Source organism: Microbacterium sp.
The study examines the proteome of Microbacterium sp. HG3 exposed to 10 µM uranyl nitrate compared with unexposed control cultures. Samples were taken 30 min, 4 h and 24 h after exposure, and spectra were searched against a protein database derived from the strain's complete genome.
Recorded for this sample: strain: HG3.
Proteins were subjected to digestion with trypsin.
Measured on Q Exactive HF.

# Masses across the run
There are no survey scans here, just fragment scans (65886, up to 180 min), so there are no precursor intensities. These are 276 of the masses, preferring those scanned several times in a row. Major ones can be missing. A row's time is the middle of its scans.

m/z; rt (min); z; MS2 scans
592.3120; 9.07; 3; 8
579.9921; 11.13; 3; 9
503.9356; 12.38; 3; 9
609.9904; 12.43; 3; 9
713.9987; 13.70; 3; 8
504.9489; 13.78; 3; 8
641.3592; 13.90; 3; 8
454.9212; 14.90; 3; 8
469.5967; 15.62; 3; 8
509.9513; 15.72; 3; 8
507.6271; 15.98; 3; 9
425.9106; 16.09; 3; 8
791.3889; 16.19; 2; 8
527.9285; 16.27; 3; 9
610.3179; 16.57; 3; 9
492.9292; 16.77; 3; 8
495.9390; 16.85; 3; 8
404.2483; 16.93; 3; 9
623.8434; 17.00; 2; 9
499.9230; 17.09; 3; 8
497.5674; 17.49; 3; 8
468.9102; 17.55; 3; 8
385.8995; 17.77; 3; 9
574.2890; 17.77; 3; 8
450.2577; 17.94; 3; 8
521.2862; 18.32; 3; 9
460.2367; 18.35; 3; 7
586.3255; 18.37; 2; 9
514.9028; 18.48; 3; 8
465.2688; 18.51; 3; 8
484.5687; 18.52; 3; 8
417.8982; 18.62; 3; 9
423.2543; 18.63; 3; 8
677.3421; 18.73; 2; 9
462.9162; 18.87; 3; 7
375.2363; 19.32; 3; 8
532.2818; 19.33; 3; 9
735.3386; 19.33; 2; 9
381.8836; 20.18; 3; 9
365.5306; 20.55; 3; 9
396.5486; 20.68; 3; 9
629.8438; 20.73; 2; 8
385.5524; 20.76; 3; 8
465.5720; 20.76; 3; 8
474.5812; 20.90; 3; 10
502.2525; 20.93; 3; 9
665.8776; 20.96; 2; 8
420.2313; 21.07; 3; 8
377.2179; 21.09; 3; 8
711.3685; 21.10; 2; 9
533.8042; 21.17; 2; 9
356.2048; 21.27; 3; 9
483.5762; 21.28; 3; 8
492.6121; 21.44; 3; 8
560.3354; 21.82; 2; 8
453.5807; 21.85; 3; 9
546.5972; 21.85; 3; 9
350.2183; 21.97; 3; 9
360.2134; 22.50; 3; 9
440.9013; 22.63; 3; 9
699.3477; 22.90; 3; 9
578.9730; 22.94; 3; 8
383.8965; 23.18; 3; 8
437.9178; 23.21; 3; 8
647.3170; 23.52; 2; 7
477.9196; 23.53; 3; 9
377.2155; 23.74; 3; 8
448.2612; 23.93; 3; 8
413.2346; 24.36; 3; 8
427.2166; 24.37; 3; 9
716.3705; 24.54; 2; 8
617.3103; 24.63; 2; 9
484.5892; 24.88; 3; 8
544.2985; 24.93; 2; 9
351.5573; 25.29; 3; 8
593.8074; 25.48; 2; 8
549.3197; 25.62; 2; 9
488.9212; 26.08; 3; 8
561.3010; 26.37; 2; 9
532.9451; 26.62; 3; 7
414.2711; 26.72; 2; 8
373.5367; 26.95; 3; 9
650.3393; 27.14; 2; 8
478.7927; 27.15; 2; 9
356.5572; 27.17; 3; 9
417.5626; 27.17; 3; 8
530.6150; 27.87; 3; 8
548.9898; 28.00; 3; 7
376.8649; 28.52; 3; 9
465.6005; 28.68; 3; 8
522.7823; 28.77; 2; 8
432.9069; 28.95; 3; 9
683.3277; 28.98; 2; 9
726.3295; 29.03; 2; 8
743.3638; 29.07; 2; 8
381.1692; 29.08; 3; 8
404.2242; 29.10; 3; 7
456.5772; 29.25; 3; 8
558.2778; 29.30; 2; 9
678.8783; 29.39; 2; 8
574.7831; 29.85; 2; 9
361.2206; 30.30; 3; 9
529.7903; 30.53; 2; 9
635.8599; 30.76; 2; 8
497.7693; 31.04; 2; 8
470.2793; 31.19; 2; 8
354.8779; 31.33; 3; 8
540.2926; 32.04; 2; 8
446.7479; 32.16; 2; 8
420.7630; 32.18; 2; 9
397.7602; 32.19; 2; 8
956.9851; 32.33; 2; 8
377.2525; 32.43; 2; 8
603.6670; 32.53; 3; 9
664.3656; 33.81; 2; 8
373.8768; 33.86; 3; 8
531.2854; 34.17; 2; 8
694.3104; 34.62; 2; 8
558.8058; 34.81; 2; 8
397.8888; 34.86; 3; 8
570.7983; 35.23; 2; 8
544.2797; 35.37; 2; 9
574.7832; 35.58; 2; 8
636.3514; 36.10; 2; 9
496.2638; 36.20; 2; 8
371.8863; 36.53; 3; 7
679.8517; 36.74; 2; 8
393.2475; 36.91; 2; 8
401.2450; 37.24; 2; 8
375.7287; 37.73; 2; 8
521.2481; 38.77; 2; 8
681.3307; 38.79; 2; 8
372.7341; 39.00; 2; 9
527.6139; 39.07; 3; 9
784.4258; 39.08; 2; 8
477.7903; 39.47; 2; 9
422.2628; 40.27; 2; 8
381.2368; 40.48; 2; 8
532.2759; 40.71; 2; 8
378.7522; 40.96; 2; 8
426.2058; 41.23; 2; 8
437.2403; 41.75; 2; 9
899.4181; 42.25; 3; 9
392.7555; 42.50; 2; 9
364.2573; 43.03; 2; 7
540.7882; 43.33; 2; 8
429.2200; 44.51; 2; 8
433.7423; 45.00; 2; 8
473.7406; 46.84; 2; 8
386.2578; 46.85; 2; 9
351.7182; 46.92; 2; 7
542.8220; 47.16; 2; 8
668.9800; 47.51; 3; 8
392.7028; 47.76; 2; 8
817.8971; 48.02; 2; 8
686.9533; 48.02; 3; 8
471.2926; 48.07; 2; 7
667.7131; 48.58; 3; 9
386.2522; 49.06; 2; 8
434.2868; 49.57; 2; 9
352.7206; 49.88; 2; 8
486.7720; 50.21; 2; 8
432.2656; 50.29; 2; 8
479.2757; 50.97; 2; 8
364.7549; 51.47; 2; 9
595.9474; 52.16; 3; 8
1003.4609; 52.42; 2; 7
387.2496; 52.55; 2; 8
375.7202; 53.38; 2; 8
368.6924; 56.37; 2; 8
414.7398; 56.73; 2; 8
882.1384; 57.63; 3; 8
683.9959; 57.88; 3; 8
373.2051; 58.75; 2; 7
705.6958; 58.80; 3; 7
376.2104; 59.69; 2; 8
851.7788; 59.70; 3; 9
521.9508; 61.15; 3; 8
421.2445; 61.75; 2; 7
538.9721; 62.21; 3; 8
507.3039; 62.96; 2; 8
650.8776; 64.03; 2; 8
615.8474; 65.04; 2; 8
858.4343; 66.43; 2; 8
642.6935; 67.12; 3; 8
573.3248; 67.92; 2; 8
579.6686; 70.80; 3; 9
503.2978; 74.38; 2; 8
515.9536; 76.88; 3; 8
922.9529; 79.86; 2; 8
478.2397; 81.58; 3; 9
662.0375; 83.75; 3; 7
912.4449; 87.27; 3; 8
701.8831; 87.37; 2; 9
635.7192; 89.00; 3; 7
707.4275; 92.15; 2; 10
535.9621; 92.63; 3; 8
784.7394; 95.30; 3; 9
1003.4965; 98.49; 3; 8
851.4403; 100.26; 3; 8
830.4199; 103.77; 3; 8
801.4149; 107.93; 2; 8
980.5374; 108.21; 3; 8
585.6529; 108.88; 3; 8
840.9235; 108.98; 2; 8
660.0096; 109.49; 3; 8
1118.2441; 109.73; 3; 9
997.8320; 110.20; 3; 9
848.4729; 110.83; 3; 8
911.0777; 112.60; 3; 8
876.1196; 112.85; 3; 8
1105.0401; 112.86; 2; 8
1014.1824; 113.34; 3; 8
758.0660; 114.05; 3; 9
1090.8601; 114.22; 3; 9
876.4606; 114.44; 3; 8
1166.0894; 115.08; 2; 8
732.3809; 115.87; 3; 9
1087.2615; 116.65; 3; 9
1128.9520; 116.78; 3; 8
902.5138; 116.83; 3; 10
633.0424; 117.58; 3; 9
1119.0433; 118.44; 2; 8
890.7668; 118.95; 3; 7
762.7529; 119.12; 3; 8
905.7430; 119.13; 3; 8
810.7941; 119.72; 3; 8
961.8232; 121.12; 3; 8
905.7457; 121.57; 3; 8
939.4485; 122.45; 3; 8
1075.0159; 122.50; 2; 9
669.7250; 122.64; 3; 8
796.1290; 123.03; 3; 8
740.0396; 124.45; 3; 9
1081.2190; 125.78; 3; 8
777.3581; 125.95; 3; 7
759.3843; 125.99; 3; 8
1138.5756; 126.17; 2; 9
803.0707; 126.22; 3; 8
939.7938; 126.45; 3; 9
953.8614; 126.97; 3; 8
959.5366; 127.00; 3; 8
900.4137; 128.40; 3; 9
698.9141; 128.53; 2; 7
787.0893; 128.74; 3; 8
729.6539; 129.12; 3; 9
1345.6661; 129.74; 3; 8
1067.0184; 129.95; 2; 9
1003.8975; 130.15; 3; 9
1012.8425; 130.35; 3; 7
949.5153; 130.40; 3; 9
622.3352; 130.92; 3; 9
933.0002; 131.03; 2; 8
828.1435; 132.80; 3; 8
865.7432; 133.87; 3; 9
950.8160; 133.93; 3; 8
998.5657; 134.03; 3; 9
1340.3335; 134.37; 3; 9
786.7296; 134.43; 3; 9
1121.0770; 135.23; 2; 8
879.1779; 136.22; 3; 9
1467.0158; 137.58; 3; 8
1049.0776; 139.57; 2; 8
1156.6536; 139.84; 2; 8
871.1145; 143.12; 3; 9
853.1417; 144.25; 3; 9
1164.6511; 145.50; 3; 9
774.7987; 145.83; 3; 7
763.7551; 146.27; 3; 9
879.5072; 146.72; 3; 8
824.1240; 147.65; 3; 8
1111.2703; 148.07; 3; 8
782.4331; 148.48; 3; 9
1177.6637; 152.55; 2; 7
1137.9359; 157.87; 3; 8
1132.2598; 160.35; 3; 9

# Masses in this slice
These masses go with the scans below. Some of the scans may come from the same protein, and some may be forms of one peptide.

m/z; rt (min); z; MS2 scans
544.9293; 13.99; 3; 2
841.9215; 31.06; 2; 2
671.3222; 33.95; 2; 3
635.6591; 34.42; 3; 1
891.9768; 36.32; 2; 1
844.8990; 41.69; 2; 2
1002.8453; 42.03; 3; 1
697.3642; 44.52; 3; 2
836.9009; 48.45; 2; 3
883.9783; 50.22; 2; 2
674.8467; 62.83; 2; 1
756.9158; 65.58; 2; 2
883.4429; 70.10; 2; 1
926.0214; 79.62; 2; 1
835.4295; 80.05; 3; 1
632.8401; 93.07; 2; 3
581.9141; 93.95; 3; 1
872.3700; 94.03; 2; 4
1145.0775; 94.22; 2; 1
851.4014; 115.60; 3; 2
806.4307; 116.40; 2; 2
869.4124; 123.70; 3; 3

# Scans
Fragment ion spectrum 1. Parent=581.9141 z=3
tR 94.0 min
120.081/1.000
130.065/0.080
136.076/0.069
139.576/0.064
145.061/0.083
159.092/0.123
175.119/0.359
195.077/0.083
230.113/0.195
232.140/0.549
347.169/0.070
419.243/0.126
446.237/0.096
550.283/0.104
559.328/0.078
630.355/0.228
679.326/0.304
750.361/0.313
Sequences that fit:
1. SGAGGDDATDFAEMLMR | 0.90
Source protein: Peptide chain release factor 2 (prfB, A0ACD4BA32, Microbacterium maritypicum)
Matched peaks:
y1+: 175.119
y3+: 419.243
y4+: 550.283
y5+: 679.326
y6+: 750.361
b2+: 145.061
Imm-F: 120.081

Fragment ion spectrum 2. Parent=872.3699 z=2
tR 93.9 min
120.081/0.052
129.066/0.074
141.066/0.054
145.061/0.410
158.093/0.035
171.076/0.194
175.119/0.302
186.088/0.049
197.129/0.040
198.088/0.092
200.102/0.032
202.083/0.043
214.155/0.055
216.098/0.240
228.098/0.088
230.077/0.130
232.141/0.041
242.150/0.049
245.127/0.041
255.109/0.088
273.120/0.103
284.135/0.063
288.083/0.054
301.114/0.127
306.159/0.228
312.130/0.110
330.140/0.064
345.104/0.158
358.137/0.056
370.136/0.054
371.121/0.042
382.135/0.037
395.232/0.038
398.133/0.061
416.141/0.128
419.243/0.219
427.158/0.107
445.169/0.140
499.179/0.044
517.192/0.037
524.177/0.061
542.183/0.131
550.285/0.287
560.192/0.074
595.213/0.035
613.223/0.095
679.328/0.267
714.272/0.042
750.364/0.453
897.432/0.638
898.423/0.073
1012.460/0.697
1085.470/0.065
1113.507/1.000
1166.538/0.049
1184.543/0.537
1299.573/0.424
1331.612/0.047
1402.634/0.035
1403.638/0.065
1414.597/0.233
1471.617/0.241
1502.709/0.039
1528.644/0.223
The same neutral mass as scan 1, in a different charge state and at about the same time. Recurring here: scan 1's b2+, y1+, y3+, y4+, y5+ and y6+.
Sequences that fit:
1. SGAGGDDATDFAEMLMR | 0.99
Source protein: Peptide chain release factor 2 (prfB, A0ACD4BA32, Microbacterium maritypicum)
Matched peaks:
y1+: 175.119
y2+: 306.159
y3+: 419.243
y4+: 550.285
y5+: 679.328
y6+: 750.364
y7+: 897.432
y8+: 1012.460
y9+: 1113.507
y10+: 1184.543
y11+: 1299.573
y12+: 1414.597
y13+: 1471.617
y14+: 1528.644
b2+: 145.061
b3+: 216.098
b4+: 273.120
b5+: 330.140
b6+: 445.169
b7+: 560.192
y1-NH3+: 158.093
y10-H2O+: 1166.538
b3-H2O+: 198.088
b4-H2O+: 255.109
b5-H2O+: 312.130
b6-H2O+: 427.158
b7-H2O+: 542.183
b8-H2O+: 613.223
b9-H2O+: 714.272
a4+: 245.127
int. GA: 129.066
int. GAG: 186.088
int. GGD: 230.077
int. GDD: 288.083
int. AGGD: 301.114
int. GGDD: 345.104
Imm-F: 120.081

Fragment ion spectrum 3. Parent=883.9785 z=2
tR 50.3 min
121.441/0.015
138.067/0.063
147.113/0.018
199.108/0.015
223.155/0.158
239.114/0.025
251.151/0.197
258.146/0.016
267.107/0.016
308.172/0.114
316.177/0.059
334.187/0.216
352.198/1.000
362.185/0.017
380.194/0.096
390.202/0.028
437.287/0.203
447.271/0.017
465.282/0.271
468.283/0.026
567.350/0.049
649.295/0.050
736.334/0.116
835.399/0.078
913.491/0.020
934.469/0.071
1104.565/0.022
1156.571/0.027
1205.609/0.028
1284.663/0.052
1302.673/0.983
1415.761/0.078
Sequences that fit:
1. LTHLPTGIVVSMQNEK | 0.60
2. ITHLPTGIVVSMQNEK | 0.20
3. ITHLPTGLVVSMQNEK | 0.10
4. ITHIPTGLVVSMQNEK | 0.10
These differ only by I and L, which have the same mass.
Source protein: Peptide chain release factor 2 (prfB, A0ACD4BA32, Microbacterium maritypicum)
Matched peaks for the leading candidate:
y1+: 147.113
y3+: 390.202
y5+: 649.295
y6+: 736.334
y7+: 835.399
y8+: 934.469
y10+: 1104.565
y11+: 1205.609
y12+: 1302.673
y13+: 1415.761
b3+: 352.198
b4+: 465.282
y2-H2O+: 258.146
y12-H2O+: 1284.663
b3-H2O+: 334.187
b4-H2O+: 447.271
a4+: 437.287
int. PT: 199.108
int. HL-CO: 223.155
int. TH: 239.114
int. HL: 251.151
int. PTGIV: 468.283
int. PTGIVV: 567.350

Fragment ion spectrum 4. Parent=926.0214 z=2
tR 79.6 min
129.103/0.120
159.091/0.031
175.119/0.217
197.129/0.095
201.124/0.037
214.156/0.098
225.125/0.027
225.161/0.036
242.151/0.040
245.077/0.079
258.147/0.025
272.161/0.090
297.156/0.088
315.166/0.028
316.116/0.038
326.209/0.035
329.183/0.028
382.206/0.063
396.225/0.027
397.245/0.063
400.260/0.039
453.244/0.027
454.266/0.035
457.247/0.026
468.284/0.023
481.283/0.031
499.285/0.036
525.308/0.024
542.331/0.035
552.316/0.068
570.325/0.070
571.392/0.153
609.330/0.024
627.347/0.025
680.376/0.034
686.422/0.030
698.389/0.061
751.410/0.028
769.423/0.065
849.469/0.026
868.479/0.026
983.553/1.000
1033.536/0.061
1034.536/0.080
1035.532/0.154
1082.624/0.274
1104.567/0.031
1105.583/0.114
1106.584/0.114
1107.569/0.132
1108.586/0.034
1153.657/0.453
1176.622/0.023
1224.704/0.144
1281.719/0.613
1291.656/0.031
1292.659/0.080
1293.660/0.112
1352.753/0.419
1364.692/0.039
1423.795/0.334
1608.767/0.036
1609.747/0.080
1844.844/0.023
Sequences that fit:
1. GVTGLAAGAAVPAEDIALVR | 0.75
2. GVTGLAAGAAVPAEDLALVR | 0.25
These differ only by I and L, which have the same mass.
Source protein: Pyrroline-5-carboxylate reductase (proC, A0AAD3X123, Microbacterium maritypicum)
Matched peaks for the leading candidate:
y1+: 175.119
y5+: 571.392
y6+: 686.422
y9+: 983.553
y10+: 1082.624
y11+: 1153.657
y12+: 1224.704
y13+: 1281.719
y14+: 1352.753
y15+: 1423.795
b3+: 258.147
b4+: 315.166
b6+: 499.285
b7+: 570.325
b8+: 627.347
b9+: 698.389
b10+: 769.423
b11+: 868.479
b4-H2O+: 297.156
b6-H2O+: 481.283
b7-H2O+: 552.316
b8-H2O+: 609.330
b9-H2O+: 680.376
b10-H2O+: 751.410
a2+: 129.103
a7+: 542.331
int. VP: 197.129
int. VT: 201.124
int. GLA: 242.151
int. ED: 245.077
int. TGL: 272.161
int. AED: 316.116

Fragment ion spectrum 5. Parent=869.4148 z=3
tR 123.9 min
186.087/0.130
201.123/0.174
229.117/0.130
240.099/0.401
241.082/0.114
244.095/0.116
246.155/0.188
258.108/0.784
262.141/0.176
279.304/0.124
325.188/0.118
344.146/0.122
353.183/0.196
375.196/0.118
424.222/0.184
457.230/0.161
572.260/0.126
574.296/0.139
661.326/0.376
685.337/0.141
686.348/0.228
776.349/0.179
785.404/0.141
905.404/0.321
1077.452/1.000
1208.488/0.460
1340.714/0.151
Sequences that fit:
1. LDDLEVLIGLANEMGDEDSAQEAR selected as M+3 | 0.98
Source protein: Peptide chain release factor 2 (prfB, A0ACD4BA32, Microbacterium maritypicum)
Matched peaks:
y2+: 246.155
y3+: 375.196
y5+: 574.296
y6+: 661.326
y7+: 776.349
y8+: 905.404
y10+: 1077.452
y11+: 1208.488
b2+: 229.117
b3+: 344.146
b4+: 457.230
b6+: 685.337
a2+: 201.123
int. AN: 186.087
int. QE-H2O: 240.099
int. NE: 244.095
int. QE: 258.108

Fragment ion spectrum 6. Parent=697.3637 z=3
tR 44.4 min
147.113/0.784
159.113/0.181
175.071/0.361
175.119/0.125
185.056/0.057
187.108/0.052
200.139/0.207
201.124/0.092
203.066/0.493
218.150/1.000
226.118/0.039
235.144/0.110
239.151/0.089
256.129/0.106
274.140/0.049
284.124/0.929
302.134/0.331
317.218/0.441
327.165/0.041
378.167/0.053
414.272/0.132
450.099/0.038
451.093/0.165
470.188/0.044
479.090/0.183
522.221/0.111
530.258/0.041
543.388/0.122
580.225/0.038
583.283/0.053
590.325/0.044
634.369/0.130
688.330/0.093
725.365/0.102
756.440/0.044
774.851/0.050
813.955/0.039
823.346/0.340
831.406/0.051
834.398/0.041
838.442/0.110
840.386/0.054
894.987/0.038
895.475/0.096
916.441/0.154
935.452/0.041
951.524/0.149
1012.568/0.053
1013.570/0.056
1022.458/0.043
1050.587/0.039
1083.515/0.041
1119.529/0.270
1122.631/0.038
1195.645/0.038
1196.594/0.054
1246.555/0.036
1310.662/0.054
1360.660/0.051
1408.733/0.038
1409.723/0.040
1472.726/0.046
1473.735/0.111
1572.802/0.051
Sequences that fit:
1. DSVYDKDVRPGEADLIVAK | 0.99
Source protein: Replicative DNA helicase (MLI01_02240, A0A4Y4B393, Microbacterium maritypicum)
Matched peaks:
y1+: 147.113
y2+: 218.150
y3+: 317.218
y3++: 159.113
y5+: 543.388
y10+: 1012.568
y12++: 634.369
b2+: 203.066
b3+: 302.134
b5+: 580.225
b7+: 823.346
y2-H2O+: 200.139
y2-NH3+: 201.124
b2-H2O+: 185.056
b3-H2O+: 284.124
a2+: 175.071
a3+: 274.140
int. SV: 187.108
int. VYD: 378.167
int. PGEAD: 470.188
int. YDKD: 522.221
y10+ isotope: 1013.570

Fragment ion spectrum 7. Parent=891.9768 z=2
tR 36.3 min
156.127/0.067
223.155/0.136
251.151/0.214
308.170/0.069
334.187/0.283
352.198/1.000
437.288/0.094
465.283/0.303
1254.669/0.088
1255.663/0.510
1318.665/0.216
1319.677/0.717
Sequences that fit:
1. LTHLPTGIVVSM(+15.99)QNEK | 0.35
2. ITHLPTGIVVSM(+15.99)QNEK | 0.10
3. ITHLPTGLVVSM(+15.99)QNEK | 0.05
4. ITHIPTGLVVSM(+15.99)QNEK | 0.05
These differ only by I and L, which have the same mass.
Source protein: Peptide chain release factor 2 (prfB, A0ACD4BA32, Microbacterium maritypicum), if the peptide is right
Matched peaks for the leading candidate:
y12+: 1318.665
b3+: 352.198
b4+: 465.283
y12-CH4SO+: 1254.669
b3-H2O+: 334.187
a4+: 437.288
int. HL-CO: 223.155
int. HL: 251.151

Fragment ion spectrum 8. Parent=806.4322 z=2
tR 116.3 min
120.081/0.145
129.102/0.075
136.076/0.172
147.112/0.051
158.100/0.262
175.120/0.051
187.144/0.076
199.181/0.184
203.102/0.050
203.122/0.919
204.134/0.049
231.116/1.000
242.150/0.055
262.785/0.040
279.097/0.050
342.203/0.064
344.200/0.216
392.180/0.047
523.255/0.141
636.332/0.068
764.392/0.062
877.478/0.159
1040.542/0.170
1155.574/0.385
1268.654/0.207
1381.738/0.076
Sequences that fit:
1. MVIIDYLQLMTSGK | 0.99
Source protein: Replicative DNA helicase (MLI01_02240, A0A4Y4B393, Microbacterium maritypicum)
Matched peaks:
y1+: 147.112
y2+: 204.134
y5+: 523.255
y6+: 636.332
y7+: 764.392
y8+: 877.478
y9+: 1040.542
y10+: 1155.574
y11+: 1268.654
y12+: 1381.738
b2+: 231.116
b3+: 344.200
y1-H2O+: 129.102
a2+: 203.122
int. LQ: 242.150
int. DY: 279.097
int. IID: 342.203
int. IDY: 392.180
Imm-Y: 136.076

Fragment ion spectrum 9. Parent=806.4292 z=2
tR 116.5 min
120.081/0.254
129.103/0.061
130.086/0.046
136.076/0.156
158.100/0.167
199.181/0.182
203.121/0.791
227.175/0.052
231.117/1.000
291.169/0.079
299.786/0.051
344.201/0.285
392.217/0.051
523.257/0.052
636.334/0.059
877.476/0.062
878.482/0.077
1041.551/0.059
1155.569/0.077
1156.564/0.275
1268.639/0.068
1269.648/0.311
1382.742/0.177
Same precursor as scan 8 and at about the same time. Recurring here: scan 8's b2+, b3+, y5+, y6+, y8+, y10+ and y11+.
Sequences that fit:
1. MVIIDYLQLMTSGK | 0.99
Source protein: Replicative DNA helicase (MLI01_02240, A0A4Y4B393, Microbacterium maritypicum)
Matched peaks:
y3+: 291.169
y4+: 392.217
y5+: 523.257
y6+: 636.334
y8+: 877.476
y10+: 1155.569
y11+: 1268.639
b2+: 231.117
b3+: 344.201
y1-H2O+: 129.103
y1-NH3+: 130.086
a2+: 203.121
int. II-CO: 199.181
int. II: 227.175
Imm-Y: 136.076

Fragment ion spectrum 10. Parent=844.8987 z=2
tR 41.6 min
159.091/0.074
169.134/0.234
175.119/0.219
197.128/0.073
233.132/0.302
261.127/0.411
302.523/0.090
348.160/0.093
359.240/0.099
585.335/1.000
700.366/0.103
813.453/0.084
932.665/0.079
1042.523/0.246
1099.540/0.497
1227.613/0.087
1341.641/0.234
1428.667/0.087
Sequences that fit:
1. M(+15.99)LSNQGGGDIDPEALR | 0.99
Matched peaks:
y1+: 175.119
y3+: 359.240
y5+: 585.335
y6+: 700.366
y7+: 813.453
y10+: 1042.523
y11+: 1099.540
y12+: 1227.613
y13+: 1341.641
y14+: 1428.667
b2+: 261.127
b3+: 348.160
b2-CH4SO+: 197.128
a2+: 233.132

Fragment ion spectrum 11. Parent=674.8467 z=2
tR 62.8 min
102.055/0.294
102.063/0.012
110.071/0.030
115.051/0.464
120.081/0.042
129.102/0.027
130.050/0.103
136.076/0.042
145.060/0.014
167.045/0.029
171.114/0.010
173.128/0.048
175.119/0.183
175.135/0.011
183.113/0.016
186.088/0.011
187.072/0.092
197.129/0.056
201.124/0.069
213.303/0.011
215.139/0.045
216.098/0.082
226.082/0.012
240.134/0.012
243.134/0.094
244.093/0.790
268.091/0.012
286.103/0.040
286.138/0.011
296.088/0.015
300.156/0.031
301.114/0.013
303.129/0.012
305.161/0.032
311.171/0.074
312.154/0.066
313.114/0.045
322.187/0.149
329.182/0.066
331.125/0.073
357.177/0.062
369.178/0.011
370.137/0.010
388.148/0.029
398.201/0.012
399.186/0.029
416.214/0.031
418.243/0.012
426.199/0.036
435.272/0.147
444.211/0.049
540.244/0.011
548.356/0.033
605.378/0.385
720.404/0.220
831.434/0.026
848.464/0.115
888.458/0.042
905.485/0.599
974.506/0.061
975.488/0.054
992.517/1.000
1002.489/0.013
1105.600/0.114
Sequences that fit:
1. GGELSGQDGLLFR | 0.99
Matched peaks:
y1+: 175.119
y2+: 322.187
y3+: 435.272
y4+: 548.356
y5+: 605.378
y6+: 720.404
y7+: 848.464
y8+: 905.485
y9+: 992.517
y10+: 1105.600
b2+: 115.051
b3+: 244.093
b4+: 357.177
b5+: 444.211
y2-NH3+: 305.161
y3-NH3+: 418.243
y7-NH3+: 831.434
y8-NH3+: 888.458
y9-H2O+: 974.506
y9-NH3+: 975.488
b3-H2O+: 226.082
b5-H2O+: 426.199
a3+: 216.098
a4+: 329.182
a5+: 416.214
int. SG: 145.060
int. GL: 171.114
int. LS-CO: 173.128
int. LS-H2O: 183.113
int. GQ: 186.088
int. GE: 187.072
int. LS: 201.124
int. EL-CO: 215.139
int. EL: 243.134
int. DGL: 286.138
int. GEL: 300.156
int. GQD: 301.114
int. SGQD: 388.148
Imm-E: 102.055
Imm-F: 120.081

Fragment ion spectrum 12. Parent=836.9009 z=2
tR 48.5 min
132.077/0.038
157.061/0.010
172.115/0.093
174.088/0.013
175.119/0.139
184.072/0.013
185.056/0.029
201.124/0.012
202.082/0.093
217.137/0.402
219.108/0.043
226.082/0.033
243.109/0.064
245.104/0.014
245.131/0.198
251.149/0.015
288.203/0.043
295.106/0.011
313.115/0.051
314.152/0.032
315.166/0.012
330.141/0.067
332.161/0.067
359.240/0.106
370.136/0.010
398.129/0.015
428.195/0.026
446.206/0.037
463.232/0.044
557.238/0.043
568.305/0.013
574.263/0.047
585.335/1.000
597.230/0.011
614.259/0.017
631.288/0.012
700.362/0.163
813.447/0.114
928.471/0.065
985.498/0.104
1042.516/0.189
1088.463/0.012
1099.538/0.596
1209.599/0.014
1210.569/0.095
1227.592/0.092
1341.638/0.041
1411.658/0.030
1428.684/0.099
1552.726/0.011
Against scan 10, the neutral mass is about 16.00 Da lighter. The peaks in common include that scan's y5+, y6+, y7+, y10+, y11+, y12+, y13+ and y14+. Moved by the same mass: scan 10's b2+ to 245.131, b3+ to 332.161.
Sequences that fit:
1. MLSNQGGGDIDPEALR | 0.99
Matched peaks:
y1+: 175.119
y2+: 288.203
y3+: 359.240
y5+: 585.335
y6+: 700.362
y7+: 813.447
y8+: 928.471
y9+: 985.498
y10+: 1042.516
y11+: 1099.538
y12+: 1227.592
y13+: 1341.638
y14+: 1428.684
b2+: 245.131
b3+: 332.161
b4+: 446.206
b5+: 574.263
b6+: 631.288
b11+: 1088.463
y5-NH3+: 568.305
y12-H2O+: 1209.599
y12-NH3+: 1210.569
y14-NH3+: 1411.658
b3-H2O+: 314.152
b4-H2O+: 428.195
b5-NH3+: 557.238
b6-NH3+: 614.259
a2+: 217.137
int. SN-CO: 174.088
int. SN-H2O: 184.072
int. LS: 201.124
int. SN: 202.082
int. NQ: 243.109
int. LSN: 315.166
int. SNQ: 330.141

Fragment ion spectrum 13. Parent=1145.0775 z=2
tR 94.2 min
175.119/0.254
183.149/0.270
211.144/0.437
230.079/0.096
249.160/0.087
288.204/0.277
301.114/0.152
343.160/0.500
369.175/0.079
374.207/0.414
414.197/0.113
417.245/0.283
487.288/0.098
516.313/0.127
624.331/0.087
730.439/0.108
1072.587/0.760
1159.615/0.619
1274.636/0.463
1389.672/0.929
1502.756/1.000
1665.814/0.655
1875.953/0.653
Sequences that fit:
1. INDAPLYIDDSPNMTLVEIR | 0.99
Source protein: Replicative DNA helicase (MLI01_02240, A0A4Y4B393, Microbacterium maritypicum)
Matched peaks:
y1+: 175.119
y2+: 288.204
y3+: 417.245
y4+: 516.313
y6+: 730.439
y9+: 1072.587
y10+: 1159.615
y11+: 1274.636
y12+: 1389.672
y13+: 1502.756
y14+: 1665.814
y16+: 1875.953
b3+: 343.160
b4+: 414.197
b6+: 624.331
int. PL-CO: 183.149
int. PL: 211.144
int. ND: 230.079
int. NDA: 301.114
int. PLY: 374.207
int. PLYI: 487.288

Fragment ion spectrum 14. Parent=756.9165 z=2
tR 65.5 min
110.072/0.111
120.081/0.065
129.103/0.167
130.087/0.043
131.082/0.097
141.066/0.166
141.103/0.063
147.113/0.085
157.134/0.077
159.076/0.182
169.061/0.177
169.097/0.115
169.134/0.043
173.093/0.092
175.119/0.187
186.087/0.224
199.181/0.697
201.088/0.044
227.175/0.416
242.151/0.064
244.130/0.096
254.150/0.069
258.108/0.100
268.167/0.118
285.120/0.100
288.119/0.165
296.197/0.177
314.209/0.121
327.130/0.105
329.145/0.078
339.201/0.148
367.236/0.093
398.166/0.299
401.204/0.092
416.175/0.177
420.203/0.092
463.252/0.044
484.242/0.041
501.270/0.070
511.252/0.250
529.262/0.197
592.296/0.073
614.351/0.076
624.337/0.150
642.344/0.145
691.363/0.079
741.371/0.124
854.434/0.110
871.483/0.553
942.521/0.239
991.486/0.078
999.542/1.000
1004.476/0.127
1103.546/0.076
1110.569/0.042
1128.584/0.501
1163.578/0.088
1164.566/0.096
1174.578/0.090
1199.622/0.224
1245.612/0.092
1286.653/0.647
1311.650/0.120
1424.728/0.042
Sequences that fit:
1. LLSAEGAIPLQNMR | 0.99
Source protein: Replicative DNA helicase (MLI01_02240, A0A4Y4B393, Microbacterium maritypicum)
Matched peaks:
y1+: 175.119
y3+: 420.203
y7+: 871.483
y8+: 942.521
y9+: 999.542
y10+: 1128.584
y11+: 1199.622
y12+: 1286.653
b2+: 227.175
b3+: 314.209
b7+: 642.344
y6-NH3+: 741.371
y8-NH3++: 463.252
y10-H2O+: 1110.569
y13-H2O++: 691.363
b3-H2O+: 296.197
b4-H2O+: 367.236
b7-H2O+: 624.337
a2+: 199.181
a7+: 614.351
int. SA-CO: 131.082
int. SA-H2O: 141.066
int. SA: 159.076
int. AE-CO: 173.093
int. AE: 201.088
int. LQ: 242.151
int. AEG: 258.108
int. SAE: 288.119
int. AEGA: 329.145
int. PLQ: 339.201
int. LSAE: 401.204

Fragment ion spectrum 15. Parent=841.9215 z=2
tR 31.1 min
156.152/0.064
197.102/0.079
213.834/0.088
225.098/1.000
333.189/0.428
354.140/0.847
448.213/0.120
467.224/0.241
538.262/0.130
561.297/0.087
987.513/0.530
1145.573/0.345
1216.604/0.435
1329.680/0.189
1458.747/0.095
Sequences that fit:
1. SHEIAGTPTVEIN(+0.98)GTR | 0.99
Matched peaks:
y3+: 333.189
y4+: 448.213
y5+: 561.297
y9+: 987.513
y11+: 1145.573
y12+: 1216.604
y13+: 1329.680
y14+: 1458.747
b2+: 225.098
b3+: 354.140
b4+: 467.224
b5+: 538.262
a2+: 197.102

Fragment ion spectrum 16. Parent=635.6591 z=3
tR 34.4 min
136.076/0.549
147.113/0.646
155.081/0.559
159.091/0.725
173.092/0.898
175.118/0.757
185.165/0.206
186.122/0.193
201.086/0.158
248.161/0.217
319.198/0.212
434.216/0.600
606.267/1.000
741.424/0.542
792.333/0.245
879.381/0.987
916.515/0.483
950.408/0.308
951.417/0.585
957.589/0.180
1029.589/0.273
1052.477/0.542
Sequences that fit:
1. KKELAGNITASWGDQMR | 0.90
Source protein: Peptide chain release factor 2 (prfB, A0ACD4BA32, Microbacterium maritypicum)
Matched peaks:
y1+: 175.118
y3+: 434.216
y5+: 606.267
y6+: 792.333
y7+: 879.381
y8+: 950.408
b7+: 741.424
int. TA-H2O: 155.081
int. TA: 173.092
Imm-W: 159.091

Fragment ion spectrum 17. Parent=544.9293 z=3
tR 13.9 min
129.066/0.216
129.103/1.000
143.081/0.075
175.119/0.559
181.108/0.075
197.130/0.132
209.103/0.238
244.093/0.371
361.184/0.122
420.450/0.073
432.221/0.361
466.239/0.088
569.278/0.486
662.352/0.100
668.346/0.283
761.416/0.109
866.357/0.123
Sequences that fit:
1. GADLHAGDEVVHAGER | 0.99
Source protein: Molybdopterin molybdenumtransferase (PWF71_02015, A0AAJ5VC11, Microbacterium maritypicum)
Matched peaks:
y1+: 175.119
y3+: 361.184
y4+: 432.221
y5+: 569.278
y6+: 668.346
b2+: 129.066
b3+: 244.093
b9+: 866.357
int. HA-CO: 181.108
int. HA: 209.103

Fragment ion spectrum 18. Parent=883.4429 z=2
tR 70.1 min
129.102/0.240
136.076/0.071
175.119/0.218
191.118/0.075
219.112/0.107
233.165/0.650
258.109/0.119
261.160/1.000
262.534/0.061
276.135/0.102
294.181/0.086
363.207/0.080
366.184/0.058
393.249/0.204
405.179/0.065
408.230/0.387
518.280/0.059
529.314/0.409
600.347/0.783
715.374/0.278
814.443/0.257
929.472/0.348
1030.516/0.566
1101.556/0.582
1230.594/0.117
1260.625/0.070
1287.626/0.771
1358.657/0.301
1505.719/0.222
Sequences that fit:
1. LFFAGEATDVDAPGTVR | 0.99
Matched peaks:
y1+: 175.119
y5+: 529.314
y6+: 600.347
y7+: 715.374
y8+: 814.443
y9+: 929.472
y10+: 1030.516
y11+: 1101.556
y12+: 1230.594
y13+: 1287.626
y14+: 1358.657
y15+: 1505.719
b2+: 261.160
b3+: 408.230
b5-H2O+: 518.280
a2+: 233.165
int. FA-CO: 191.118
int. FA: 219.112
int. AGE: 258.109
int. FAG: 276.135
int. FFA: 366.184
int. FAGE: 405.179

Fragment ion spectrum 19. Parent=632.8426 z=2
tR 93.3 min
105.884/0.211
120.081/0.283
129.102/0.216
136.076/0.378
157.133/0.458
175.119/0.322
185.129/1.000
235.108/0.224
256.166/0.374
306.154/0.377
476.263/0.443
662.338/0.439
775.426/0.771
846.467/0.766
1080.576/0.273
Sequences that fit:
1. IAAYAIWPFGR | 0.90
Source protein: YccF domain-containing protein (NMQ05_05390, A0ACD4B9F0, Microbacterium maritypicum)
Matched peaks:
y1+: 175.119
y4+: 476.263
y5+: 662.338
y6+: 775.426
y7+: 846.467
y9+: 1080.576
b2+: 185.129
b3+: 256.166
a2+: 157.133
int. AY: 235.108
Imm-F: 120.081
Imm-Y: 136.076

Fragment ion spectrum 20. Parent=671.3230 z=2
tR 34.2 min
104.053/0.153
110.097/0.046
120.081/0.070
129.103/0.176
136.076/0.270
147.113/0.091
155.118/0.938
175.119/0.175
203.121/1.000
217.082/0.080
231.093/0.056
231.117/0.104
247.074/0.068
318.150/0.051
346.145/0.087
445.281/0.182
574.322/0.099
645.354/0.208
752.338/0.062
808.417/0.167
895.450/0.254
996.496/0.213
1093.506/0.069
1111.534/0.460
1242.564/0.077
Sequences that fit:
1. VMDTSYAEGAGIK | 0.99
Source protein: Peptide chain release factor 2 (prfB, A0ACD4BA32, Microbacterium maritypicum)
Matched peaks:
y1+: 147.113
y5+: 445.281
y6+: 574.322
y7+: 645.354
y8+: 808.417
y9+: 895.450
y10+: 996.496
y11+: 1111.534
y12+: 1242.564
b2+: 231.117
b3+: 346.145
y1-H2O+: 129.103
y11-H2O+: 1093.506
a2+: 203.121
a3+: 318.150
int. DT: 217.082
int. MD: 247.074
Imm-M: 104.053
Imm-Y: 136.076

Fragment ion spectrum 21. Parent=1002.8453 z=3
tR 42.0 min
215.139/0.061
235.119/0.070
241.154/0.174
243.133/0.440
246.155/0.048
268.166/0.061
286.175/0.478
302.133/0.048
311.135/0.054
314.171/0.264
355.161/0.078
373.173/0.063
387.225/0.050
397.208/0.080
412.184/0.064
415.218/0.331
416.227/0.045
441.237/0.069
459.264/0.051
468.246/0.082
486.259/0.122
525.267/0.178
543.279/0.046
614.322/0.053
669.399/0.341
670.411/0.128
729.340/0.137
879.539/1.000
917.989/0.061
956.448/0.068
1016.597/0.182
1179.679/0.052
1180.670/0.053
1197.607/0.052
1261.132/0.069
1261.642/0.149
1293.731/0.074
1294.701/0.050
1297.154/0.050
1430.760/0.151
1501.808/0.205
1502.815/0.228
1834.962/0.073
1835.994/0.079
Sequences that fit:
1. TALEAGADVNTEPHVAHNYHPLPVNIAR | 0.99
Matched peaks:
y2+: 246.155
y6+: 669.399
y8+: 879.539
y9+: 1016.597
y10+: 1179.679
y11+: 1293.731
y12+: 1430.760
y13+: 1501.808
y16+: 1834.962
y16++: 917.989
y23++: 1261.132
b3+: 286.175
b4+: 415.218
b5+: 486.259
b6+: 543.279
b7+: 614.322
b8+: 729.340
b3-H2O+: 268.166
b4-H2O+: 397.208
b5-H2O+: 468.246
b6-H2O+: 525.267
a4+: 387.225
int. LE-CO: 215.139
int. PH: 235.119
int. LE: 243.133
int. ALE: 314.171
y23++ isotope: 1261.642
y13+ isotope: 1502.815

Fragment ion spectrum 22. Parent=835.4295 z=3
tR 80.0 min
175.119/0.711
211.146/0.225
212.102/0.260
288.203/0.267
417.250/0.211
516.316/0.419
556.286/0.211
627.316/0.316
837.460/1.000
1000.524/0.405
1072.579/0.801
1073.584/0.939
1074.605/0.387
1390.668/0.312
Sequences that fit:
1. GRINDAPLYIDDSPNMTLVEIR selected as M+2 | 0.85
Source protein: Replicative DNA helicase (MLI01_02240, A0A4Y4B393, Microbacterium maritypicum)
Matched peaks:
y1+: 175.119
y2+: 288.203
y3+: 417.250
y4+: 516.316
y9+: 1072.579
b5+: 556.286
b6+: 627.316
b8+: 837.460
b9+: 1000.524
int. PL: 211.146
int. PN: 212.102
y9+ isotope: 1073.584

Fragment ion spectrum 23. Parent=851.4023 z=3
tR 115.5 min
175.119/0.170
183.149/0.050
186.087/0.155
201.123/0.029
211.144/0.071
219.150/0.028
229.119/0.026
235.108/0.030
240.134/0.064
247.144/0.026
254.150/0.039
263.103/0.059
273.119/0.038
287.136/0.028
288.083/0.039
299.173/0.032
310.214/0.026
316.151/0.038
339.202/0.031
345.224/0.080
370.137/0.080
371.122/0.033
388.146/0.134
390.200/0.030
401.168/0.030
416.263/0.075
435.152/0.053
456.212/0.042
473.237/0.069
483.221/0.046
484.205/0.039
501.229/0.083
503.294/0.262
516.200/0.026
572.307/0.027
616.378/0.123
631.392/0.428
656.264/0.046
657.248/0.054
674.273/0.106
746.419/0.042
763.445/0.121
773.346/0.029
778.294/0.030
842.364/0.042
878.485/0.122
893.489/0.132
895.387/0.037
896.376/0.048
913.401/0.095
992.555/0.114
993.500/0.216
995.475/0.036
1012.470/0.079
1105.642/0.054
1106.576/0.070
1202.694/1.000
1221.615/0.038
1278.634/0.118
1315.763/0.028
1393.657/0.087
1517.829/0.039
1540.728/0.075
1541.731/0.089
Sequences that fit:
1. TGQESGNPAAVFDGDLDDFISAGIR | 0.99
Source protein: Peptide chain release factor 2 (prfB, A0ACD4BA32, Microbacterium maritypicum)
Matched peaks:
y1+: 175.119
y3+: 345.224
y4+: 416.263
y5+: 503.294
y6+: 616.378
y7+: 763.445
y9+: 993.500
y10+: 1106.576
y11+: 1221.615
y12+: 1278.634
y13+: 1393.657
y14+: 1540.728
b3+: 287.136
b7+: 674.273
b9+: 842.364
b10+: 913.401
b11+: 1012.470
y7-NH3+: 746.419
b7-H2O+: 656.264
b7-NH3+: 657.248
b10-H2O+: 895.387
b10-NH3+: 896.376
int. PAA: 240.134
int. DGD: 288.083
int. PAAV: 339.202
int. DGDL: 401.168
int. FDGD: 435.152
y14+ isotope: 1541.731
Likely co-fragmented peptide: GQSDIPLVFDPFLVR [z=2] - b2+ 186.087, b3+ 273.119, b4+ 388.146, b5+ 501.229, y5+ 631.392, y7+ 893.489, y8+ 992.555, y9+ 1105.642, y10+ 1202.694, y13+ 1517.829

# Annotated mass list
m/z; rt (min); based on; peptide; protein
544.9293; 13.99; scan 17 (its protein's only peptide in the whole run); GADLHAGDEVVHAGER; Molybdopterin molybdenumtransferase (A0AAJ5VC11) (rests on one peptide)
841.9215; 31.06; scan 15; SHEIAGTPTVEIN(+0.98)GTR; -
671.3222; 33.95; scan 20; VMDTSYAEGAGIK; prfB
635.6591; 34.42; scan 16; KKELAGNITASWGDQMR; prfB
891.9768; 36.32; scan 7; LTHLPTGIVVSM(+15.99)QNEK (only a guess); prfB, if the peptide is right
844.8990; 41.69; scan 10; M(+15.99)LSNQGGGDIDPEALR; -
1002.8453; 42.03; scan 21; TALEAGADVNTEPHVAHNYHPLPVNIAR; -
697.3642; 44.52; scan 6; DSVYDKDVRPGEADLIVAK; Replicative DNA helicase (A0A4Y4B393)
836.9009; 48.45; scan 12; MLSNQGGGDIDPEALR; -
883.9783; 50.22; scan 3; LTHLPTGIVVSMQNEK (I or L uncertain); prfB
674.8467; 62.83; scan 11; GGELSGQDGLLFR; -
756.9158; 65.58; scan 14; LLSAEGAIPLQNMR; Replicative DNA helicase (A0A4Y4B393)
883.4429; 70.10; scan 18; LFFAGEATDVDAPGTVR; -
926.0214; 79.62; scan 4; GVTGLAAGAAVPAEDIALVR (I or L uncertain); proC
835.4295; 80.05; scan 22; GRINDAPLYIDDSPNMTLVEIR selected as M+2; Replicative DNA helicase (A0A4Y4B393)
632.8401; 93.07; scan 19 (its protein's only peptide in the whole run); IAAYAIWPFGR; YccF domain-containing protein (A0ACD4B9F0) (rests on one peptide)
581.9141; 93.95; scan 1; SGAGGDDATDFAEMLMR; prfB
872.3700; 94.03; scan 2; SGAGGDDATDFAEMLMR; prfB
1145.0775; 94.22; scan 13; INDAPLYIDDSPNMTLVEIR; Replicative DNA helicase (A0A4Y4B393)
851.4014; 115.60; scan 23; TGQESGNPAAVFDGDLDDFISAGIR; prfB
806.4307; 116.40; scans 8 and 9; MVIIDYLQLMTSGK; Replicative DNA helicase (A0A4Y4B393)
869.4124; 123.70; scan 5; LDDLEVLIGLANEMGDEDSAQEAR selected as M+3; prfB

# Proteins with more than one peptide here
- Scans 1, 2, 3, 5, 16, 20 and 23: 6 peptides of Peptide chain release factor 2 (prfB, A0ACD4BA32, Microbacterium maritypicum). These scans cover residues 76-99, 133-149, 164-176, 262-277, 306-322 and 337-361 of its 369 residues. Scan 7 may belong here too.
- Scans 6, 8, 9, 13, 14 and 22: 5 peptides of Replicative DNA helicase (MLI01_02240, A0A4Y4B393, Microbacterium maritypicum). These scans cover residues 262-275, 292-313, 327-340 and 409-427 of its 457 residues.